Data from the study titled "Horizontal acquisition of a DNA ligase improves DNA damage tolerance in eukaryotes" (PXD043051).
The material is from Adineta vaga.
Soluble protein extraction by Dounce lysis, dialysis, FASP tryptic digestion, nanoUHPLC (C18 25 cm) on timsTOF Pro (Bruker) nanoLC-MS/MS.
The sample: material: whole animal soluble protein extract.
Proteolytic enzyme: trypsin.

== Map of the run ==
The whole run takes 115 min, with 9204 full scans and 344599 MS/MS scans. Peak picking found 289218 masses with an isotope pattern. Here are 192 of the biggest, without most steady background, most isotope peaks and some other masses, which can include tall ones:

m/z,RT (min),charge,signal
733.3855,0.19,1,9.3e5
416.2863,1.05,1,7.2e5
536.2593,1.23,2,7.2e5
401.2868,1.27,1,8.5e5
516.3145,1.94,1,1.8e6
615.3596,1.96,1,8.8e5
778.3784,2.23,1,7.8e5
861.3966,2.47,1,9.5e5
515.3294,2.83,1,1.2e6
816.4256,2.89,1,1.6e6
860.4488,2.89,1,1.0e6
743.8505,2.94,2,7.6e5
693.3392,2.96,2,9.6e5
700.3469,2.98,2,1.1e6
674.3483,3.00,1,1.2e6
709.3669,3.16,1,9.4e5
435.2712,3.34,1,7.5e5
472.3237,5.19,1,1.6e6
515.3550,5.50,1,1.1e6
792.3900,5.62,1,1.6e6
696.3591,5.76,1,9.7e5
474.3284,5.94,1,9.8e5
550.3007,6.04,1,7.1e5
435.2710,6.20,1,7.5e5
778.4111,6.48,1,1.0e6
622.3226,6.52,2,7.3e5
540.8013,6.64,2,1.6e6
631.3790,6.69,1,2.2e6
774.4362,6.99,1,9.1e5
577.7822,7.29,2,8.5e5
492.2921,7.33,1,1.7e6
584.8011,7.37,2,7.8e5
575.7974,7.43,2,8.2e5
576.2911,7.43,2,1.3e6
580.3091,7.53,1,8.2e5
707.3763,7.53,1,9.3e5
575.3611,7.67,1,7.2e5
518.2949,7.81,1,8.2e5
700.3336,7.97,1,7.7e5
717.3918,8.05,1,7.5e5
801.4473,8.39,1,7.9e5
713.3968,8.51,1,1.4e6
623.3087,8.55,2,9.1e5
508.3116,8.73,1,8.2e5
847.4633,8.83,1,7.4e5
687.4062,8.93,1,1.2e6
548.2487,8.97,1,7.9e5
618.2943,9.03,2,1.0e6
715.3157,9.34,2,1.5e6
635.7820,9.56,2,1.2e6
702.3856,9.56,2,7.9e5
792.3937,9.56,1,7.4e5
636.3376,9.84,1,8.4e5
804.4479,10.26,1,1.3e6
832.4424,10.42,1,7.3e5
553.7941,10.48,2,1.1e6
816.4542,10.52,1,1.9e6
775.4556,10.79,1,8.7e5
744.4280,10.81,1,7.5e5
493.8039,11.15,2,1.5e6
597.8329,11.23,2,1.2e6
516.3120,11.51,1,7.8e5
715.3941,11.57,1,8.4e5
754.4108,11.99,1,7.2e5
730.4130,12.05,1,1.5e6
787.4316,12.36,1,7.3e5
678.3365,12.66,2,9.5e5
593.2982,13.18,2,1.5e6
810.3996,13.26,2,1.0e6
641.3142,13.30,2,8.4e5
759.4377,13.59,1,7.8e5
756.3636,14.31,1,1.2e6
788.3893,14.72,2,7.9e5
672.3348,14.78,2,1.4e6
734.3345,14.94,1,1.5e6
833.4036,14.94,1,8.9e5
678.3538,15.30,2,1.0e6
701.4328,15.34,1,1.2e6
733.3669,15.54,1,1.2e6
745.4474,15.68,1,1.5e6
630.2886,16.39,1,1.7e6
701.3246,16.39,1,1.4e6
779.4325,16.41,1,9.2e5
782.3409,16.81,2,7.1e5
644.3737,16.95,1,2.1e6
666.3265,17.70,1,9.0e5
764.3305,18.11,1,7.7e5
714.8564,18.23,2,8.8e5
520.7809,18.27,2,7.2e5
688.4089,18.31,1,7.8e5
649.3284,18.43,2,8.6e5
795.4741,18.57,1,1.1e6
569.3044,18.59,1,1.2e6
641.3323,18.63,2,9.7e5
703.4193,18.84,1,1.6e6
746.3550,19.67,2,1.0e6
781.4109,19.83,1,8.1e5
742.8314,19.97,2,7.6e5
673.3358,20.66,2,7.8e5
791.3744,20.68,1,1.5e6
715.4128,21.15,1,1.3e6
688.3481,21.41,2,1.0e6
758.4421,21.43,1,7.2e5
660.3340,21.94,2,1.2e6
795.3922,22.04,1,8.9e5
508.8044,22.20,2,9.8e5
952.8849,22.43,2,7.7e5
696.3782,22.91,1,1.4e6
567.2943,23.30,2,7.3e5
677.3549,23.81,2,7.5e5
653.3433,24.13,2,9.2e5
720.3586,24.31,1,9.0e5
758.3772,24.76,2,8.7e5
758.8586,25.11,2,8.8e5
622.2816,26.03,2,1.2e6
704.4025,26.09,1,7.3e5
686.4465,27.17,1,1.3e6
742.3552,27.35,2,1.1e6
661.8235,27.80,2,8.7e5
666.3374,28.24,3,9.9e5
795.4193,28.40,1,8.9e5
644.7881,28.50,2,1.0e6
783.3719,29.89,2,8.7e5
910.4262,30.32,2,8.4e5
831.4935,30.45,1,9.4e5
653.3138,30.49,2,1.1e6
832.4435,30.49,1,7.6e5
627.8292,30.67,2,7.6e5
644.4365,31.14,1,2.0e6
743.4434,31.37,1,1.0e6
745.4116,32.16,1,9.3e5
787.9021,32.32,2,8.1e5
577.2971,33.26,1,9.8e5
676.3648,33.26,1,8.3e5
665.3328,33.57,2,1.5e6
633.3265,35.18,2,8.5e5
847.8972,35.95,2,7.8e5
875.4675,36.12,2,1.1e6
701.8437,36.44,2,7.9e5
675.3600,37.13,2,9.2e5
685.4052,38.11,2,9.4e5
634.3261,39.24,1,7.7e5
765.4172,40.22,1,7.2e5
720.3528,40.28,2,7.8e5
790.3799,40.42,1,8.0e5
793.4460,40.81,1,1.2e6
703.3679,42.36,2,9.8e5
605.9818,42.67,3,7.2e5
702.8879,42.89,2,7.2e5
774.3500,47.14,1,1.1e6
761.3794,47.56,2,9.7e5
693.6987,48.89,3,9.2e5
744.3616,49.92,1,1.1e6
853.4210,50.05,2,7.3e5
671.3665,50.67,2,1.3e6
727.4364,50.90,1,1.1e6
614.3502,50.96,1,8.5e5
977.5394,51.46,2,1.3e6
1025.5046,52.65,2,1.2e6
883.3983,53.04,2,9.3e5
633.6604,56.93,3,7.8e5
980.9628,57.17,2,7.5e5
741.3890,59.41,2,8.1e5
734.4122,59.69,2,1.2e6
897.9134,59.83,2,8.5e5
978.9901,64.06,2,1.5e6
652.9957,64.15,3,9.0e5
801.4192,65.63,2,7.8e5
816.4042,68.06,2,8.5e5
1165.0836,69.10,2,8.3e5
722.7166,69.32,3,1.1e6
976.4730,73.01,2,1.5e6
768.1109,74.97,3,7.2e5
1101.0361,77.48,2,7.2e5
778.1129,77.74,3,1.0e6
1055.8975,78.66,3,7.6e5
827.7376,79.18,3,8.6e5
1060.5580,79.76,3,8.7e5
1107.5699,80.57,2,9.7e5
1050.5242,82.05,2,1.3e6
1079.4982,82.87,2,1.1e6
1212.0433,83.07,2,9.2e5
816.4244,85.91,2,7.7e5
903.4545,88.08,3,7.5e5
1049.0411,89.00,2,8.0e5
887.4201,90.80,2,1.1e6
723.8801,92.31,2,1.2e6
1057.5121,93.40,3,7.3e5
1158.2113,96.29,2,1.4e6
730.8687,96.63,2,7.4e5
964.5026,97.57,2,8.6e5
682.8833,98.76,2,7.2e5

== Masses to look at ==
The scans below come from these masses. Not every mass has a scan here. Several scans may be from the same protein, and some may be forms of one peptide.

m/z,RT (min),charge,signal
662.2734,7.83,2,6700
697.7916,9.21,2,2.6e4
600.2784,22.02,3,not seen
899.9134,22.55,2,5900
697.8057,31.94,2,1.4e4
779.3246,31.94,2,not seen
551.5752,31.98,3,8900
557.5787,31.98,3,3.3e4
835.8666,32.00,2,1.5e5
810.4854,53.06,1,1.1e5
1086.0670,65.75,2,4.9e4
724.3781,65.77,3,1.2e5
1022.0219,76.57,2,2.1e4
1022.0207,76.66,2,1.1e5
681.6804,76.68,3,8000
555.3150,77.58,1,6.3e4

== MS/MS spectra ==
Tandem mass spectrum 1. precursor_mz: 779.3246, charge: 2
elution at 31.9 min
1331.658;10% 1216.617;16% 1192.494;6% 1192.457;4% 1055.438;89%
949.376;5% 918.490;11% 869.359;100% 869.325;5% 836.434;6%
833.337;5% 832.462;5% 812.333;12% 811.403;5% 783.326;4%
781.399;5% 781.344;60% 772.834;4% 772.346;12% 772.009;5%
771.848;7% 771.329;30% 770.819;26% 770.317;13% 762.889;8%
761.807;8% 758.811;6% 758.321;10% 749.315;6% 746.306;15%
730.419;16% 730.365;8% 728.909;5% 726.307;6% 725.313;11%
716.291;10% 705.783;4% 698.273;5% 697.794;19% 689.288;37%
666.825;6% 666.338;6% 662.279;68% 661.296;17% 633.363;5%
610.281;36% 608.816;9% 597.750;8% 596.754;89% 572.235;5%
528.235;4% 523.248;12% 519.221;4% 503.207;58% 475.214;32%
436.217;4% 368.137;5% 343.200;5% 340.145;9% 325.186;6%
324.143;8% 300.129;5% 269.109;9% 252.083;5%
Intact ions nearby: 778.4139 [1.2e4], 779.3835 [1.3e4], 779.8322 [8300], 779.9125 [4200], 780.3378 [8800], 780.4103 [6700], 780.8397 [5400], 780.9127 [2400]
First choice: YAMHWGSDSSSSSR
Match probability: 0.99
Protein: Guanine nucleotide-binding protein subunit beta (EDS130_LOCUS11417, A0A814BXG1, Adineta ricciae)
Ions assigned:
  436.22 y4
  523.25 y5
  610.28 y6
  725.31 y7
  812.33 y8
  869.36 y9
  1055.44 y10
  1192.49 y11
  596.75 y11 2+
  662.28 y12 2+
  697.79 y13 2+
  503.21 b4
  689.29 b5
  746.31 b6
  833.34 b7
  519.22 y10-H2O 2+
  475.21 a4
  661.30 a5
  770.32 parent-H2O 2+
  770.82 parent-NH3 2+
  269.11 int MH
  340.15 int AMH

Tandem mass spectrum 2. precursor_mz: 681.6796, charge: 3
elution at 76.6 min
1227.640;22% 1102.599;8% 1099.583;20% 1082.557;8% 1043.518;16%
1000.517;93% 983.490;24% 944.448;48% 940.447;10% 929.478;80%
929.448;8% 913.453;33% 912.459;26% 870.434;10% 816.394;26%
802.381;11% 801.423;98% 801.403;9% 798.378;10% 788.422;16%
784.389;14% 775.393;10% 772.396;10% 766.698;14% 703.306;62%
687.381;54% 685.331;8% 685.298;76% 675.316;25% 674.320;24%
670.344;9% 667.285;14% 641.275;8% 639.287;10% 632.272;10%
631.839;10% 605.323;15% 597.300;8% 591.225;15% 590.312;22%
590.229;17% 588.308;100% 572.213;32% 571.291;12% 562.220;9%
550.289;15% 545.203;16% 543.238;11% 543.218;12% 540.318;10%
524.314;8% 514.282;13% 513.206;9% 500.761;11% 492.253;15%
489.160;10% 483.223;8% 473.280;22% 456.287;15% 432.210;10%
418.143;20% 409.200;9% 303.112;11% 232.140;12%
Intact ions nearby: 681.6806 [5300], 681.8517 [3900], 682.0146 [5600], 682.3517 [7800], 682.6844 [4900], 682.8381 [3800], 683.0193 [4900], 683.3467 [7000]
First choice: AAC[Carbamidomethyl]DATLLQVAQNVDQIGR
Match probability: 0.99
Protein: Guanine nucleotide-binding protein subunit beta (EDS130_LOCUS11417, A0A814BXG1, Adineta ricciae)
Ions assigned:
  232.14 y2
  473.28 y4
  588.31 y5
  687.38 y6
  801.42 y7
  929.48 y8
  1000.52 y9
  500.76 y9 2+
  1099.58 y10
  1227.64 y11
  303.11 b3
  418.14 b4
  703.31 b7
  816.39 b8
  944.45 b9
  1043.52 b10
  670.34 y6-NH3
  784.39 y7-NH3
  912.46 y8-NH3
  983.49 y9-NH3
  492.25 y9-NH3 2+
  1082.56 y10-NH3
  605.32 y11-H2O 2+
  572.21 b6-H2O
  685.30 b7-H2O
  798.38 b8-H2O
  675.32 a7

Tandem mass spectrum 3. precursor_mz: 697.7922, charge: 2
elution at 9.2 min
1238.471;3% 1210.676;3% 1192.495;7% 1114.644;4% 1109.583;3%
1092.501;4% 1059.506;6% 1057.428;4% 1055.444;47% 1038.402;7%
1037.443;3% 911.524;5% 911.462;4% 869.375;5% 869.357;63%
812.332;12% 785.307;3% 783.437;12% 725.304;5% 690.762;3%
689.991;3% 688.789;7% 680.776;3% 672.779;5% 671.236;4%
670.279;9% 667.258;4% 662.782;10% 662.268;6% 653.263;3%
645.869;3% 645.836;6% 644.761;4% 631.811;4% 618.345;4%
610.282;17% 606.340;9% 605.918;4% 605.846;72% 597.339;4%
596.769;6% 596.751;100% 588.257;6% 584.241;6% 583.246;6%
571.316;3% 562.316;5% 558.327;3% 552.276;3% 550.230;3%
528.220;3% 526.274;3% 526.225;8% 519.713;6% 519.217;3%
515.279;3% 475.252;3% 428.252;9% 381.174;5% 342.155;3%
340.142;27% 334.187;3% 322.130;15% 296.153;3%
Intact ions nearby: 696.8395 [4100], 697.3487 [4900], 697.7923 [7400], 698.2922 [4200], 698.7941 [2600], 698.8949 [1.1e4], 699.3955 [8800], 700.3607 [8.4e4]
Relative to scan 1, this peptide measures about 163.06 Da lighter. Recurring here: scan 1's y6, y7, y8, y9, y10, y11, y11 2+ and y12 2+. Moved by the same mass: that scan's b4 to 340.14 (b3 here), b5 to 526.23 (b4 here), b6 to 583.25 (b5 here), b7 to 670.28 (b6 here).
First choice: AMHWGSDSSSSSR
Match probability: 0.99
Protein: Guanine nucleotide-binding protein subunit beta (EDS130_LOCUS11417, A0A814BXG1, Adineta ricciae)
Ions assigned:
  610.28 y6
  725.30 y7
  812.33 y8
  869.36 y9
  1055.44 y10
  528.22 y10 2+
  1192.50 y11
  596.75 y11 2+
  662.27 y12 2+
  340.14 b3
  526.23 b4
  583.25 b5
  670.28 b6
  785.31 b7
  1037.44 y10-H2O
  1038.40 y10-NH3
  519.22 y10-H2O 2+
  519.71 y10-NH3 2+
  653.26 y12-H2O 2+
  322.13 b3-H2O
  688.79 parent-H2O 2+

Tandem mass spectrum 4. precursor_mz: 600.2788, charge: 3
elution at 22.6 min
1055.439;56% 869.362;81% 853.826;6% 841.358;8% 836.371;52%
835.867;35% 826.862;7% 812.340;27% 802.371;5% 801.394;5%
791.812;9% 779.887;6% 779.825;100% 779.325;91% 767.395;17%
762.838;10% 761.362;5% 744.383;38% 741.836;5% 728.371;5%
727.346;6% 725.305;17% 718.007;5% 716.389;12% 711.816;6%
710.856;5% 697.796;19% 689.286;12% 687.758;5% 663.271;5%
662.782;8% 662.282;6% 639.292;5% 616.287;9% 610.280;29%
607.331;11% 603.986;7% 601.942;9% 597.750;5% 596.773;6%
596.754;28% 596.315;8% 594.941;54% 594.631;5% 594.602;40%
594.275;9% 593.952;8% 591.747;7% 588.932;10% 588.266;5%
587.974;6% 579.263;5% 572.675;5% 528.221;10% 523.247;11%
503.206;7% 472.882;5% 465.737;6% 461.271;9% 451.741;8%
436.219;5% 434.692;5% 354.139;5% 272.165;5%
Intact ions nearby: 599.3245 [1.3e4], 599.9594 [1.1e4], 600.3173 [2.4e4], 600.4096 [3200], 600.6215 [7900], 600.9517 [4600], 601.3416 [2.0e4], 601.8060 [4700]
Against scan 1, this peptide measures about 241.18 Da heavier. Recurring here: scan 1's y6, y7, y8, y9, y10, y11 2+, y12 2+ and y13 2+. Moved by the same mass: scan 1's b4 to 744.38 (b6 here).
First choice: KIYAMHWGSDSSSSSR
Match probability: 0.99
Protein: Guanine nucleotide-binding protein subunit beta (EDS130_LOCUS11417, A0A814BXG1, Adineta ricciae)
Ions assigned:
  436.22 y4
  523.25 y5
  610.28 y6
  725.31 y7
  812.34 y8
  869.36 y9
  1055.44 y10
  528.22 y10 2+
  596.75 y11 2+
  662.28 y12 2+
  697.80 y13 2+
  779.33 y14 2+
  835.87 y15 2+
  607.33 b5
  744.38 b6
  465.74 b7 2+
  689.29 y13-NH3 2+
  826.86 y15-H2O 2+
  716.39 a6
  594.28 parent-H2O 3+
  594.60 parent-NH3 3+
  503.21 int YAMH
  594.94 parent-NH3 3+ isotope
  662.78 y12 2+ isotope
  779.83 y14 2+ isotope
  836.37 y15 2+ isotope

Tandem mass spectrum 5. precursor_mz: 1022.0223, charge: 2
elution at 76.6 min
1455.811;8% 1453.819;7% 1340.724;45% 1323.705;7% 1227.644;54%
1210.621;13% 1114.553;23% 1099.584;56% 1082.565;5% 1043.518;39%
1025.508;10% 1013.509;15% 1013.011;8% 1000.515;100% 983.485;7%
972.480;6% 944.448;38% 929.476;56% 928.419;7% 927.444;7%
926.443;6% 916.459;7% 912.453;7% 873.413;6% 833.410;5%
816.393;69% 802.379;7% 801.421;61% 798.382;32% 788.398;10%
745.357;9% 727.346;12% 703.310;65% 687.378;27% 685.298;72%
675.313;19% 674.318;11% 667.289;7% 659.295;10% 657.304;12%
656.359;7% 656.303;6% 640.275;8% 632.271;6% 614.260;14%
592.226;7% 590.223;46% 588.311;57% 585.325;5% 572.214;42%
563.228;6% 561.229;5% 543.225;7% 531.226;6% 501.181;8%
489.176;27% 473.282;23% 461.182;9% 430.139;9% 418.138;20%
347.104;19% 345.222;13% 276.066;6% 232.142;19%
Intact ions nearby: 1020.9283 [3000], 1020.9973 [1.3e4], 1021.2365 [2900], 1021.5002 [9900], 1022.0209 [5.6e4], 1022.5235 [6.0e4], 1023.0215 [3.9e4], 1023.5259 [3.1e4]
Same neutral mass as scan 2, in a different charge state and at about the same time. Recurring here: that scan's y4, y5, y6, y7, y8, y9, y10 and y11.
First choice: AAC[Carbamidomethyl]DATLLQVAQNVDQIGR
Match probability: 0.99
Protein: Guanine nucleotide-binding protein subunit beta (EDS130_LOCUS11417, A0A814BXG1, Adineta ricciae)
Ions assigned:
  232.14 y2
  345.22 y3
  473.28 y4
  588.31 y5
  687.38 y6
  801.42 y7
  929.48 y8
  1000.52 y9
  1099.58 y10
  1227.64 y11
  1340.72 y12
  1453.82 y13
  418.14 b4
  489.18 b5
  590.22 b6
  703.31 b7
  816.39 b8
  944.45 b9
  1043.52 b10
  1114.55 b11
  912.45 y8-NH3
  983.49 y9-NH3
  1082.57 y10-NH3
  1210.62 y11-NH3
  1323.71 y12-NH3
  572.21 b6-H2O
  685.30 b7-H2O
  798.38 b8-H2O
  926.44 b9-H2O
  1025.51 b10-H2O
  461.18 a5
  675.31 a7
  788.40 a8
  916.46 a9
  1013.01 parent-H2O 2+
  1013.51 parent-NH3 2+
  276.07 int C[Carbamidomethyl]D
  347.10 int AC[Carbamidomethyl]D
  927.44 b9-H2O isotope

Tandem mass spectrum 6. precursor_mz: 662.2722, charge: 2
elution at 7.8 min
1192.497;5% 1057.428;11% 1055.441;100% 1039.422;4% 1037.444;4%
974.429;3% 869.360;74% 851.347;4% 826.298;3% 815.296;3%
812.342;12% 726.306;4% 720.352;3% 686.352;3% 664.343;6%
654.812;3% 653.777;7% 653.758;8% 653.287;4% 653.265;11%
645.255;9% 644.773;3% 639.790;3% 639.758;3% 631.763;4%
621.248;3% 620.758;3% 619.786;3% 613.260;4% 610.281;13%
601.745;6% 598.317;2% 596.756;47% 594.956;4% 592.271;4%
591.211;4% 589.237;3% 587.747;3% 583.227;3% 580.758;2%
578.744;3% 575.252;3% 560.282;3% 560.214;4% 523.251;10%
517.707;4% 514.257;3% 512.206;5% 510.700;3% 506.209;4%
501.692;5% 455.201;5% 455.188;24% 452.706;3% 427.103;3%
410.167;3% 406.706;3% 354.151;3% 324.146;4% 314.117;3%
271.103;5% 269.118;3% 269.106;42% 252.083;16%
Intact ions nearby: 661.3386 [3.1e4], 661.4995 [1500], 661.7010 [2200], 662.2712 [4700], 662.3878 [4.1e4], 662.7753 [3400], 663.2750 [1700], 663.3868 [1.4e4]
Compared with scan 3, the neutral mass is about 71.04 Da lighter. Recurring here: scan 3's y6, y8, y9, y10, y11 and y11 2+. Moved by the same mass: that scan's b3 to 269.11 (b2 here), b4 to 455.19 (b3 here), b5 to 512.21 (b4 here).
First choice: MHWGSDSSSSSR
Match probability: 0.99
Protein: Guanine nucleotide-binding protein subunit beta (EDS130_LOCUS11417, A0A814BXG1, Adineta ricciae)
Ions assigned:
  523.25 y5
  610.28 y6
  812.34 y8
  869.36 y9
  1055.44 y10
  1192.50 y11
  596.76 y11 2+
  269.11 b2
  455.19 b3
  512.21 b4
  592.27 y6-H2O
  354.15 y7-H2O 2+
  851.35 y9-H2O
  1037.44 y10-H2O
  587.75 y11-H2O 2+
  653.27 parent-H2O 2+
  653.76 parent-NH3 2+
  324.15 int HW

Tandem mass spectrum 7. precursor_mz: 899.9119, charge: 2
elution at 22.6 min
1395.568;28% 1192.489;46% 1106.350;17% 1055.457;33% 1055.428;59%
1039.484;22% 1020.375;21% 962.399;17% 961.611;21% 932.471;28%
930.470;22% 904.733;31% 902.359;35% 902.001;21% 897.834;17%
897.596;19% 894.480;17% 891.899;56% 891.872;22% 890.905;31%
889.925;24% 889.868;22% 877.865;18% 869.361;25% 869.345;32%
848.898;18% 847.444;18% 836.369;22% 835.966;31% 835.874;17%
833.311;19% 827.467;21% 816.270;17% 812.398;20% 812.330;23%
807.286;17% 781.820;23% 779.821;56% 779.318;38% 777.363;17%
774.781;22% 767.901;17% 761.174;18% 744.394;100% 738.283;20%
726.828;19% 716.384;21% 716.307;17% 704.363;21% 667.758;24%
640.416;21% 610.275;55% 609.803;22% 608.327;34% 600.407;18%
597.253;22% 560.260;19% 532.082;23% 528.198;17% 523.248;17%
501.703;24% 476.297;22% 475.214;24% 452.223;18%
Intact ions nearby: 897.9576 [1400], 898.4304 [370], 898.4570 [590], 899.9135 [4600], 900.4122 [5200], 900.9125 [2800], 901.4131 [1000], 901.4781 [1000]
The same neutral mass as scan 4, at another charge and at about the same time. Shared peaks include scan 4's b6, y5, y6, y8, y9, y10, y14 2+ and y15 2+.
First choice: KIYAMHWGSDSSSSSR
Match probability: 0.99
Protein: Guanine nucleotide-binding protein subunit beta (EDS130_LOCUS11417, A0A814BXG1, Adineta ricciae)
Ions assigned:
  523.25 y5
  610.28 y6
  812.33 y8
  869.36 y9
  1055.43 y10
  1192.49 y11
  779.32 y14 2+
  835.87 y15 2+
  744.39 b6
  930.47 b7
  890.91 parent-H2O 2+
  779.82 y14 2+ isotope
  836.37 y15 2+ isotope

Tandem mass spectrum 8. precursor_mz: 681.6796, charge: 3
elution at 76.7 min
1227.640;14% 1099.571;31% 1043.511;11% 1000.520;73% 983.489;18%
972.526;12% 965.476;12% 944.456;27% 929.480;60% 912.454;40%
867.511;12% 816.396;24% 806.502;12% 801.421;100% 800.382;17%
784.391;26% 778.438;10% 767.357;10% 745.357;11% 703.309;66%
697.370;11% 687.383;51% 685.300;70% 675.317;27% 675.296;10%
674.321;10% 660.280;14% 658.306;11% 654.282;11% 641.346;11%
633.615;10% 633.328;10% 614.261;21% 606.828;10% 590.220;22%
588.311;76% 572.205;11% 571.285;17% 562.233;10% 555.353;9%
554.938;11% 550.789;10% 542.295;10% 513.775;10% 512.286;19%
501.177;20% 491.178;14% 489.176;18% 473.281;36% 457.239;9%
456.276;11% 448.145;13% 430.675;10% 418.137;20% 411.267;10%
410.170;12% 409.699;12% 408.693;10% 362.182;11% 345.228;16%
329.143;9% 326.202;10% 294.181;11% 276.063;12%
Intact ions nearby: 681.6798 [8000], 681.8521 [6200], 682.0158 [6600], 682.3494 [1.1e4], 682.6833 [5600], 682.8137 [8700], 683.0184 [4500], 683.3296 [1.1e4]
The same precursor as scan 2 and at about the same time. The peaks in common include scan 2's y4, y5, y6, y7, y8, y9, y10 and y11.
First choice: AAC[Carbamidomethyl]DATLLQVAQNVDQIGR
Match probability: 0.99
Protein: Guanine nucleotide-binding protein subunit beta (EDS130_LOCUS11417, A0A814BXG1, Adineta ricciae)
Ions assigned:
  345.23 y3
  473.28 y4
  588.31 y5
  687.38 y6
  801.42 y7
  929.48 y8
  1000.52 y9
  1099.57 y10
  1227.64 y11
  418.14 b4
  489.18 b5
  590.22 b6
  703.31 b7
  816.40 b8
  944.46 b9
  1043.51 b10
  571.29 y5-NH3
  784.39 y7-NH3
  912.45 y8-NH3
  983.49 y9-NH3
  572.21 b6-H2O
  685.30 b7-H2O
  562.23 a6
  675.32 a7
  276.06 int C[Carbamidomethyl]D
  329.14 int NVD

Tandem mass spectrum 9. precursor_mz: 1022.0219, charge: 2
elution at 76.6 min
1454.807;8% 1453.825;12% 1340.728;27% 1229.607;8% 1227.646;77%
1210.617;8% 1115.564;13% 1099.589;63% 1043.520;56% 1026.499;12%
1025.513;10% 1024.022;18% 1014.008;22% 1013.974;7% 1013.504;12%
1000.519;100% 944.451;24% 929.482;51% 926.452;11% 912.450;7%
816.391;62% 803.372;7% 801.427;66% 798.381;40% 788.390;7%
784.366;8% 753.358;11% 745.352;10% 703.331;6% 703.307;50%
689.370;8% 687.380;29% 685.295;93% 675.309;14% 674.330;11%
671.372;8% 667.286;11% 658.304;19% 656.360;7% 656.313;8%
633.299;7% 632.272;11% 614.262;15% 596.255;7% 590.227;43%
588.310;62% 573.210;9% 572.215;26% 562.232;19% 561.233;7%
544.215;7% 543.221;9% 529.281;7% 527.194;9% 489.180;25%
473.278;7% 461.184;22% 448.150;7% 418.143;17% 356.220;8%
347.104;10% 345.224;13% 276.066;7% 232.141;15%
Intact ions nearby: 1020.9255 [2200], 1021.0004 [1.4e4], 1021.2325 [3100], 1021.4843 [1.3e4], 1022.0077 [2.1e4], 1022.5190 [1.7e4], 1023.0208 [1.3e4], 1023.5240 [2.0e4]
Same precursor as scan 5 and at about the same time. Recurring here: that scan's y6, y7, y8, y9, y10, y11, y12 and y13.
First choice: AAC[Carbamidomethyl]DATLLQVAQNVDQIGR
Match probability: 0.99
Protein: Guanine nucleotide-binding protein subunit beta (EDS130_LOCUS11417, A0A814BXG1, Adineta ricciae)
Ions assigned:
  232.14 y2
  345.22 y3
  473.28 y4
  588.31 y5
  687.38 y6
  801.43 y7
  929.48 y8
  1000.52 y9
  1099.59 y10
  1227.65 y11
  1340.73 y12
  1453.83 y13
  418.14 b4
  489.18 b5
  590.23 b6
  703.31 b7
  816.39 b8
  944.45 b9
  1043.52 b10
  912.45 y8-NH3
  1210.62 y11-NH3
  572.22 b6-H2O
  685.30 b7-H2O
  798.38 b8-H2O
  926.45 b9-H2O
  1025.51 b10-H2O
  1026.50 b10-NH3
  461.18 a5
  562.23 a6
  675.31 a7
  1013.50 parent-NH3 2+
  276.07 int C[Carbamidomethyl]D
  347.10 int AC[Carbamidomethyl]D
  448.15 int C[Carbamidomethyl]DAT
  1014.01 parent-NH3 2+ isotope

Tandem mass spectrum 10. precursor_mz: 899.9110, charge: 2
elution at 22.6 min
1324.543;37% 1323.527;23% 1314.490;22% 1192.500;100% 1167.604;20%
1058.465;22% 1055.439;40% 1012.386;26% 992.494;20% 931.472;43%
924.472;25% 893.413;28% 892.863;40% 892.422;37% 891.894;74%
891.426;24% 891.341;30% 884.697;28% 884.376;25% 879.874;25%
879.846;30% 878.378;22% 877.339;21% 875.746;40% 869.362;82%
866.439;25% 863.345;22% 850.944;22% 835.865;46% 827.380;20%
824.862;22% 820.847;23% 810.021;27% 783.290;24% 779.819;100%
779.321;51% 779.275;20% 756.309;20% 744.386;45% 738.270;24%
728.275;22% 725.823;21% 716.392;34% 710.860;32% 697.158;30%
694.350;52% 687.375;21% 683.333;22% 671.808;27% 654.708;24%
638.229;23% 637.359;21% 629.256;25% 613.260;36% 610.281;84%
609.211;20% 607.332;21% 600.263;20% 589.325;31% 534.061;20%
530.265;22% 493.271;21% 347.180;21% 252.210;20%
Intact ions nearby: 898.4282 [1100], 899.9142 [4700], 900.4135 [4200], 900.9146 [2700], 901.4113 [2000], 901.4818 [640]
The same precursor as scan 7 and at about the same time. Shared peaks include scan 7's b6, y6, y9, y10, y11, y14 2+ and y15 2+.
First choice: KIYAMHWGSDSSSSSR
Match probability: 0.99
Protein: Guanine nucleotide-binding protein subunit beta (EDS130_LOCUS11417, A0A814BXG1, Adineta ricciae)
Ions assigned:
  610.28 y6
  869.36 y9
  1055.44 y10
  1192.50 y11
  1323.53 y12
  779.32 y14 2+
  835.87 y15 2+
  607.33 b5
  744.39 b6
  725.82 b13 2+
  589.33 b5-H2O
  716.39 a6

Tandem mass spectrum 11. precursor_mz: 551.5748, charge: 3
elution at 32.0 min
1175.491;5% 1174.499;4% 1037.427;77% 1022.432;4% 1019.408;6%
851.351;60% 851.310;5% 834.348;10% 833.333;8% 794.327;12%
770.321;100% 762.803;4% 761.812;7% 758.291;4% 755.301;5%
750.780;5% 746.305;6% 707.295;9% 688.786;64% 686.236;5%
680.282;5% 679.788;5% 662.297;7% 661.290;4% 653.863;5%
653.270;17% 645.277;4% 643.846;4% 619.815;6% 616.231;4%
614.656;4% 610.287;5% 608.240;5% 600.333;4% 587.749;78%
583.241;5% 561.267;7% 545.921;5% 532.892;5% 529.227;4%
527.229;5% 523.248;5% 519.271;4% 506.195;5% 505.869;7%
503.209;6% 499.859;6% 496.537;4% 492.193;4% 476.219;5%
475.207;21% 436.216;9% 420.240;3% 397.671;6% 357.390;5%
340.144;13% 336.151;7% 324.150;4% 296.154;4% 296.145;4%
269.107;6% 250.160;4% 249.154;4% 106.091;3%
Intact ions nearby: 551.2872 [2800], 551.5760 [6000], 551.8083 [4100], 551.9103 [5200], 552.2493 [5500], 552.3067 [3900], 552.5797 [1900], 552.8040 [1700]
Compared with scan 1, this peptide measures about 95.07 Da heavier. Recurring here: scan 1's y4, y5 and y6.
First choice: IYAMHWGSD[Dehydrated]SSSSSR
Match probability: 0.65
Next best: IYAMHWGS[Dehydrated]DSSSSSR (0.15); IYAMHWGSDS[Dehydrated]SSSSR (0.05)
Positional isomers that this scan does not fully resolve.
Protein: Guanine nucleotide-binding protein subunit beta (EDS130_LOCUS11417, A0A814BXG1, Adineta ricciae)
Ions assigned for the first candidate:
  436.22 y4
  523.25 y5
  610.29 y6
  707.30 y7
  794.33 y8
  397.67 y8 2+
  851.35 y9
  1037.43 y10
  1174.50 y11
  587.75 y11 2+
  653.27 y12 2+
  688.79 y13 2+
  770.32 y14 2+
  833.33 y9-H2O
  1019.41 y10-H2O
  679.79 y13-H2O 2+
  680.28 y13-NH3 2+
  761.81 y14-NH3 2+
  269.11 int MH
  340.14 int AMH
  503.21 int YAMH

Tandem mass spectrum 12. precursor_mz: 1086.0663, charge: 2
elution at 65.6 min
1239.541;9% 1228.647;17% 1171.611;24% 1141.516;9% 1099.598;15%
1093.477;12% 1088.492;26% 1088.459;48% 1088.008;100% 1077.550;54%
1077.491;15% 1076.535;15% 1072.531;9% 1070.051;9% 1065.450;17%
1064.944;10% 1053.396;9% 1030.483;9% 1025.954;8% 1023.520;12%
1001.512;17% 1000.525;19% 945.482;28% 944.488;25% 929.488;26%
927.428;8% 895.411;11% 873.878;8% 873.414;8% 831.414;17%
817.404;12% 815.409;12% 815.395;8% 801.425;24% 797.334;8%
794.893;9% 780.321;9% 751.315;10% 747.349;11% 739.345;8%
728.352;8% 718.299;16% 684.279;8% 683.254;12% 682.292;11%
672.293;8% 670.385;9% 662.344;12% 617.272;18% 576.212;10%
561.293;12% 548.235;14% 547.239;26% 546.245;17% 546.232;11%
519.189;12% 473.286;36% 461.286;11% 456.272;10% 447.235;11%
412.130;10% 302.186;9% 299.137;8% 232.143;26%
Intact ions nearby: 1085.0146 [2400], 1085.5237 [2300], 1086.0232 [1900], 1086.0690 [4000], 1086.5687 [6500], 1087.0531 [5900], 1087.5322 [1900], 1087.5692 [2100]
Compared with scan 5, the neutral mass is about 128.09 Da heavier. Shared peaks include that scan's y2, y4, y7, y8, y9 and y10. Shifted by that mass: that scan's b4 to 546.23 (b5 here), b5 to 617.27 (b6 here), b7 to 831.41 (b8 here), b8 to 944.49 (b9 here), b9 to 1072.53 (b10 here).
First choice: KAAC[Carbamidomethyl]DATLLQVAQNVDQIGR
Match probability: 0.99
Protein: Guanine nucleotide-binding protein subunit beta (EDS130_LOCUS11417, A0A814BXG1, Adineta ricciae)
Ions assigned:
  232.14 y2
  473.29 y4
  801.43 y7
  929.49 y8
  1000.53 y9
  1099.60 y10
  546.23 b5
  617.27 b6
  831.41 b8
  944.49 b9
  1072.53 b10
  1171.61 b11
  662.34 y12-NH3 2+
  1077.55 parent-NH3 2+

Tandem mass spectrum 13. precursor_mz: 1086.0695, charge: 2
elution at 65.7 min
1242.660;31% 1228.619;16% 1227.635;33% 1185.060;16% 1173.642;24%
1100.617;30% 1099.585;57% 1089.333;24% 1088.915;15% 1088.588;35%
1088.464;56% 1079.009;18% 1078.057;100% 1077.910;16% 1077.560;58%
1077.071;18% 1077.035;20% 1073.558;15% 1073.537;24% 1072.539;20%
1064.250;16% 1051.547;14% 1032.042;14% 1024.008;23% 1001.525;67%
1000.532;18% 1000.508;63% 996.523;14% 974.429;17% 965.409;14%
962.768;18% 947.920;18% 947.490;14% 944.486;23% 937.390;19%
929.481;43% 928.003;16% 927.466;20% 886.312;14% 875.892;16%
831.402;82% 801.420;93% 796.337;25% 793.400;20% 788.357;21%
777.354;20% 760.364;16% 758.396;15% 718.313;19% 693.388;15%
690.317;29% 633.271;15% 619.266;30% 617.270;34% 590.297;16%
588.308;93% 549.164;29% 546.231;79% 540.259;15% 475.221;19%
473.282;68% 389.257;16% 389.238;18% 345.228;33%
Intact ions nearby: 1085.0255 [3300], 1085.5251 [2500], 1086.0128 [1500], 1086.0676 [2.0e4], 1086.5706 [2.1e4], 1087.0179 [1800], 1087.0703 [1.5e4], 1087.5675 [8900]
The same precursor as scan 12 and at about the same time. The peaks in common include that scan's b8, b9, b10, y4, y7, y8, y9 and y10.
First choice: KAAC[Carbamidomethyl]DATLLQVAQNVDQIGR
Match probability: 0.99
Protein: Guanine nucleotide-binding protein subunit beta (EDS130_LOCUS11417, A0A814BXG1, Adineta ricciae)
Ions assigned:
  345.23 y3
  473.28 y4
  588.31 y5
  801.42 y7
  929.48 y8
  1000.51 y9
  1099.59 y10
  1227.64 y11
  546.23 b5
  617.27 b6
  718.31 b7
  831.40 b8
  944.49 b9
  1072.54 b10
  1242.66 b12
  927.47 b9-NH3
  1077.07 parent-H2O 2+
  1077.56 parent-NH3 2+
  1073.54 b10 isotope
  1078.06 parent-NH3 2+ isotope

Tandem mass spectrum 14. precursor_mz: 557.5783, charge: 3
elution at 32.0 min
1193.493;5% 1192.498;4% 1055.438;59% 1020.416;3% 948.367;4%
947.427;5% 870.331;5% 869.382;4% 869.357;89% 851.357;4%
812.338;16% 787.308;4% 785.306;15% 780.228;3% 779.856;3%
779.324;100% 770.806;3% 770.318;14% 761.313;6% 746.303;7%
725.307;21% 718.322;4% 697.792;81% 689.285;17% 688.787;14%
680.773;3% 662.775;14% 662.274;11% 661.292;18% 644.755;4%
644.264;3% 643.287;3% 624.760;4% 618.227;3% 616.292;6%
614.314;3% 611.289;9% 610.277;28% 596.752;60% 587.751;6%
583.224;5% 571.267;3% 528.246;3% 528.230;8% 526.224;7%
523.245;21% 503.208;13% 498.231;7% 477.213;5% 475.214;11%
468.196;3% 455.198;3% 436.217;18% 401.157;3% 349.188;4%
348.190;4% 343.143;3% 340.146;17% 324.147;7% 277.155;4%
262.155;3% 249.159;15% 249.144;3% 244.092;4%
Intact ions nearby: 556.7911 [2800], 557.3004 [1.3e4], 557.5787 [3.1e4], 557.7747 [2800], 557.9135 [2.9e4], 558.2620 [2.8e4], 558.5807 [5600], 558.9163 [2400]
Compared with scan 1, this peptide measures about 113.08 Da heavier. Shared peaks include scan 1's y7, y8, y9, y10, y11, y11 2+, y12 2+ and y13 2+. Shifted by that mass: scan 1's b4 to 616.29 (b5 here).
First choice: IYAMHWGSDSSSSSR
Match probability: 0.99
Protein: Guanine nucleotide-binding protein subunit beta (EDS130_LOCUS11417, A0A814BXG1, Adineta ricciae)
Ions assigned:
  349.19 y3
  436.22 y4
  523.25 y5
  610.28 y6
  725.31 y7
  812.34 y8
  869.36 y9
  1055.44 y10
  1192.50 y11
  596.75 y11 2+
  662.27 y12 2+
  697.79 y13 2+
  779.32 y14 2+
  277.16 b2
  348.19 b3
  616.29 b5
  851.36 y9-H2O
  587.75 y11-H2O 2+
  688.79 y13-H2O 2+
  689.29 y13-NH3 2+
  770.32 y14-H2O 2+
  770.81 y14-NH3 2+
  249.16 a2
  324.15 int HW
  340.15 int AMH
  468.20 int HWGS
  503.21 int YAMH
  526.22 int AMHW
  662.78 y12 2+ isotope
  1193.49 y11 isotope

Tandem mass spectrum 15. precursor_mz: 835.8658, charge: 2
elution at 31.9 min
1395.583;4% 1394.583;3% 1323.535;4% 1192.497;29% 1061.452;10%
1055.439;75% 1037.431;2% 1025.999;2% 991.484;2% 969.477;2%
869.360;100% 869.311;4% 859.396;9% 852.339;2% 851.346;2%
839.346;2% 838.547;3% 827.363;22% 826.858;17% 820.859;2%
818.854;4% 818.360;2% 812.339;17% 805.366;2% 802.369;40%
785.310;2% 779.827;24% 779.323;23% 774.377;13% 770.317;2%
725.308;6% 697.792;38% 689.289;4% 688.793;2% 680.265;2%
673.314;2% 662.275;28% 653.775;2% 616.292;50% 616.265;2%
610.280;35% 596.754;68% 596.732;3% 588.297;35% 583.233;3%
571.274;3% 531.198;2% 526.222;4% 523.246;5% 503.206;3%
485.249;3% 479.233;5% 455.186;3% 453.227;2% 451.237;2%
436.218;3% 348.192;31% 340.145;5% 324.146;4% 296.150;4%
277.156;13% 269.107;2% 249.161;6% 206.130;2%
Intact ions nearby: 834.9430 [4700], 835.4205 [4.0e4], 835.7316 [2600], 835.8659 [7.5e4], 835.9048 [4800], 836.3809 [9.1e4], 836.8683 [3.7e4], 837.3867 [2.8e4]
The same neutral mass as scan 14, at another charge and at about the same time. Shared peaks include scan 14's y8, y9, y10, y11, y11 2+, y12 2+, y13 2+ and y14 2+.
First choice: IYAMHWGSDSSSSSR
Match probability: 0.99
Protein: Guanine nucleotide-binding protein subunit beta (EDS130_LOCUS11417, A0A814BXG1, Adineta ricciae)
Ions assigned:
  436.22 y4
  523.25 y5
  610.28 y6
  725.31 y7
  812.34 y8
  869.36 y9
  1055.44 y10
  1192.50 y11
  596.75 y11 2+
  1323.54 y12
  662.28 y12 2+
  1394.58 y13
  697.79 y13 2+
  779.32 y14 2+
  277.16 b2
  348.19 b3
  479.23 b4
  616.29 b5
  802.37 b6
  859.40 b7
  1061.45 b9
  851.35 y9-H2O
  852.34 y9-NH3
  1037.43 y10-H2O
  688.79 y13-H2O 2+
  770.32 y14-H2O 2+
  249.16 a2
  451.24 a4
  588.30 a5
  774.38 a6
  826.86 parent-H2O 2+
  269.11 int MH
  296.15 int HW-CO
  324.15 int HW
  340.15 int AMH
  455.19 int MHW
  503.21 int YAMH
  526.22 int AMHW
  779.83 y14 2+ isotope
  827.36 parent-H2O 2+ isotope
  1395.58 y13 isotope

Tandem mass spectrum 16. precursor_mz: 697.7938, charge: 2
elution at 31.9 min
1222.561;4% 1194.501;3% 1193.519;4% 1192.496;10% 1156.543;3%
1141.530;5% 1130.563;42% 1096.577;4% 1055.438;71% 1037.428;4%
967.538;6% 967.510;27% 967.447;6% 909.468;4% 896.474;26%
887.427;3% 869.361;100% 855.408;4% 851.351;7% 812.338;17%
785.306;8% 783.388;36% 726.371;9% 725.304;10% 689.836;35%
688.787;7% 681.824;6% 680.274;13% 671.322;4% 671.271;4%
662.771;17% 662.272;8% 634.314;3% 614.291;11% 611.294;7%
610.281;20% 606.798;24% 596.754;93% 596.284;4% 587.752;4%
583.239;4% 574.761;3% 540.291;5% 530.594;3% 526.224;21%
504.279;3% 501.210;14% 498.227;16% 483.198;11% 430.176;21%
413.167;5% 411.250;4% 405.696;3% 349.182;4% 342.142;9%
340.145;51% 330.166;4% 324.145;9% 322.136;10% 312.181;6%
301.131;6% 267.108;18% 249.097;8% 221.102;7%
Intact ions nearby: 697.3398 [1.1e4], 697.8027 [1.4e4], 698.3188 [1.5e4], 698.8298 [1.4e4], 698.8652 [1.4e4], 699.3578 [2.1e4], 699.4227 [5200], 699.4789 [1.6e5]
Same precursor as scan 3, but 23 min later. Shared peaks include scan 3's y6, y7, y8, y9, y10, y11, y11 2+ and y12 2+.
First choice: AMHWGSDSSSSSR
Match probability: 0.99
Protein: Guanine nucleotide-binding protein subunit beta (EDS130_LOCUS11417, A0A814BXG1, Adineta ricciae)
Ions assigned:
  349.18 y3
  610.28 y6
  725.30 y7
  812.34 y8
  869.36 y9
  1055.44 y10
  1192.50 y11
  596.75 y11 2+
  662.27 y12 2+
  340.15 b3
  526.22 b4
  583.24 b5
  785.31 b7
  851.35 y9-H2O
  1037.43 y10-H2O
  587.75 y11-H2O 2+
  322.14 b3-H2O
  498.23 a4
  688.79 parent-H2O 2+
  324.15 int HW

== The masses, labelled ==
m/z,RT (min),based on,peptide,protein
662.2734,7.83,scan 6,MHWGSDSSSSSR,Guanine nucleotide-binding protein subunit beta (A0A814BXG1)
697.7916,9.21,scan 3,AMHWGSDSSSSSR,Guanine nucleotide-binding protein subunit beta (A0A814BXG1)
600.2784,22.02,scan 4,KIYAMHWGSDSSSSSR,Guanine nucleotide-binding protein subunit beta (A0A814BXG1)
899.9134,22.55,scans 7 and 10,KIYAMHWGSDSSSSSR,Guanine nucleotide-binding protein subunit beta (A0A814BXG1)
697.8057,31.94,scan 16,AMHWGSDSSSSSR,Guanine nucleotide-binding protein subunit beta (A0A814BXG1)
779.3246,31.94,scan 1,YAMHWGSDSSSSSR,Guanine nucleotide-binding protein subunit beta (A0A814BXG1)
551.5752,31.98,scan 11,IYAMHWGSD[Dehydrated]SSSSSR (site uncertain),Guanine nucleotide-binding protein subunit beta (A0A814BXG1)
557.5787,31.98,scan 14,IYAMHWGSDSSSSSR,Guanine nucleotide-binding protein subunit beta (A0A814BXG1)
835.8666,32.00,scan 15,IYAMHWGSDSSSSSR,Guanine nucleotide-binding protein subunit beta (A0A814BXG1)
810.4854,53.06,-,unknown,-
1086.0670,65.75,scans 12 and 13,KAAC[Carbamidomethyl]DATLLQVAQNVDQIGR,Guanine nucleotide-binding protein subunit beta (A0A814BXG1)
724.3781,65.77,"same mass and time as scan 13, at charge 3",KAAC[Carbamidomethyl]DATLLQVAQNVDQIGR,Guanine nucleotide-binding protein subunit beta (A0A814BXG1)
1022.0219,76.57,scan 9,AAC[Carbamidomethyl]DATLLQVAQNVDQIGR,Guanine nucleotide-binding protein subunit beta (A0A814BXG1)
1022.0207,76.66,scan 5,AAC[Carbamidomethyl]DATLLQVAQNVDQIGR,Guanine nucleotide-binding protein subunit beta (A0A814BXG1)
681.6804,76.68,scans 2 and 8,AAC[Carbamidomethyl]DATLLQVAQNVDQIGR,Guanine nucleotide-binding protein subunit beta (A0A814BXG1)
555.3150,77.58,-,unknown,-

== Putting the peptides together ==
- Scans 1, 2, 3, 4, 5, 6, 7, 8, 9, 10, 11, 12, 13, 14, 15 and 16: 7 peptides of Guanine nucleotide-binding protein subunit beta (EDS130_LOCUS11417, A0A814BXG1, Adineta ricciae). These scans cover residues 23-42 and 57-72 of its 344 residues.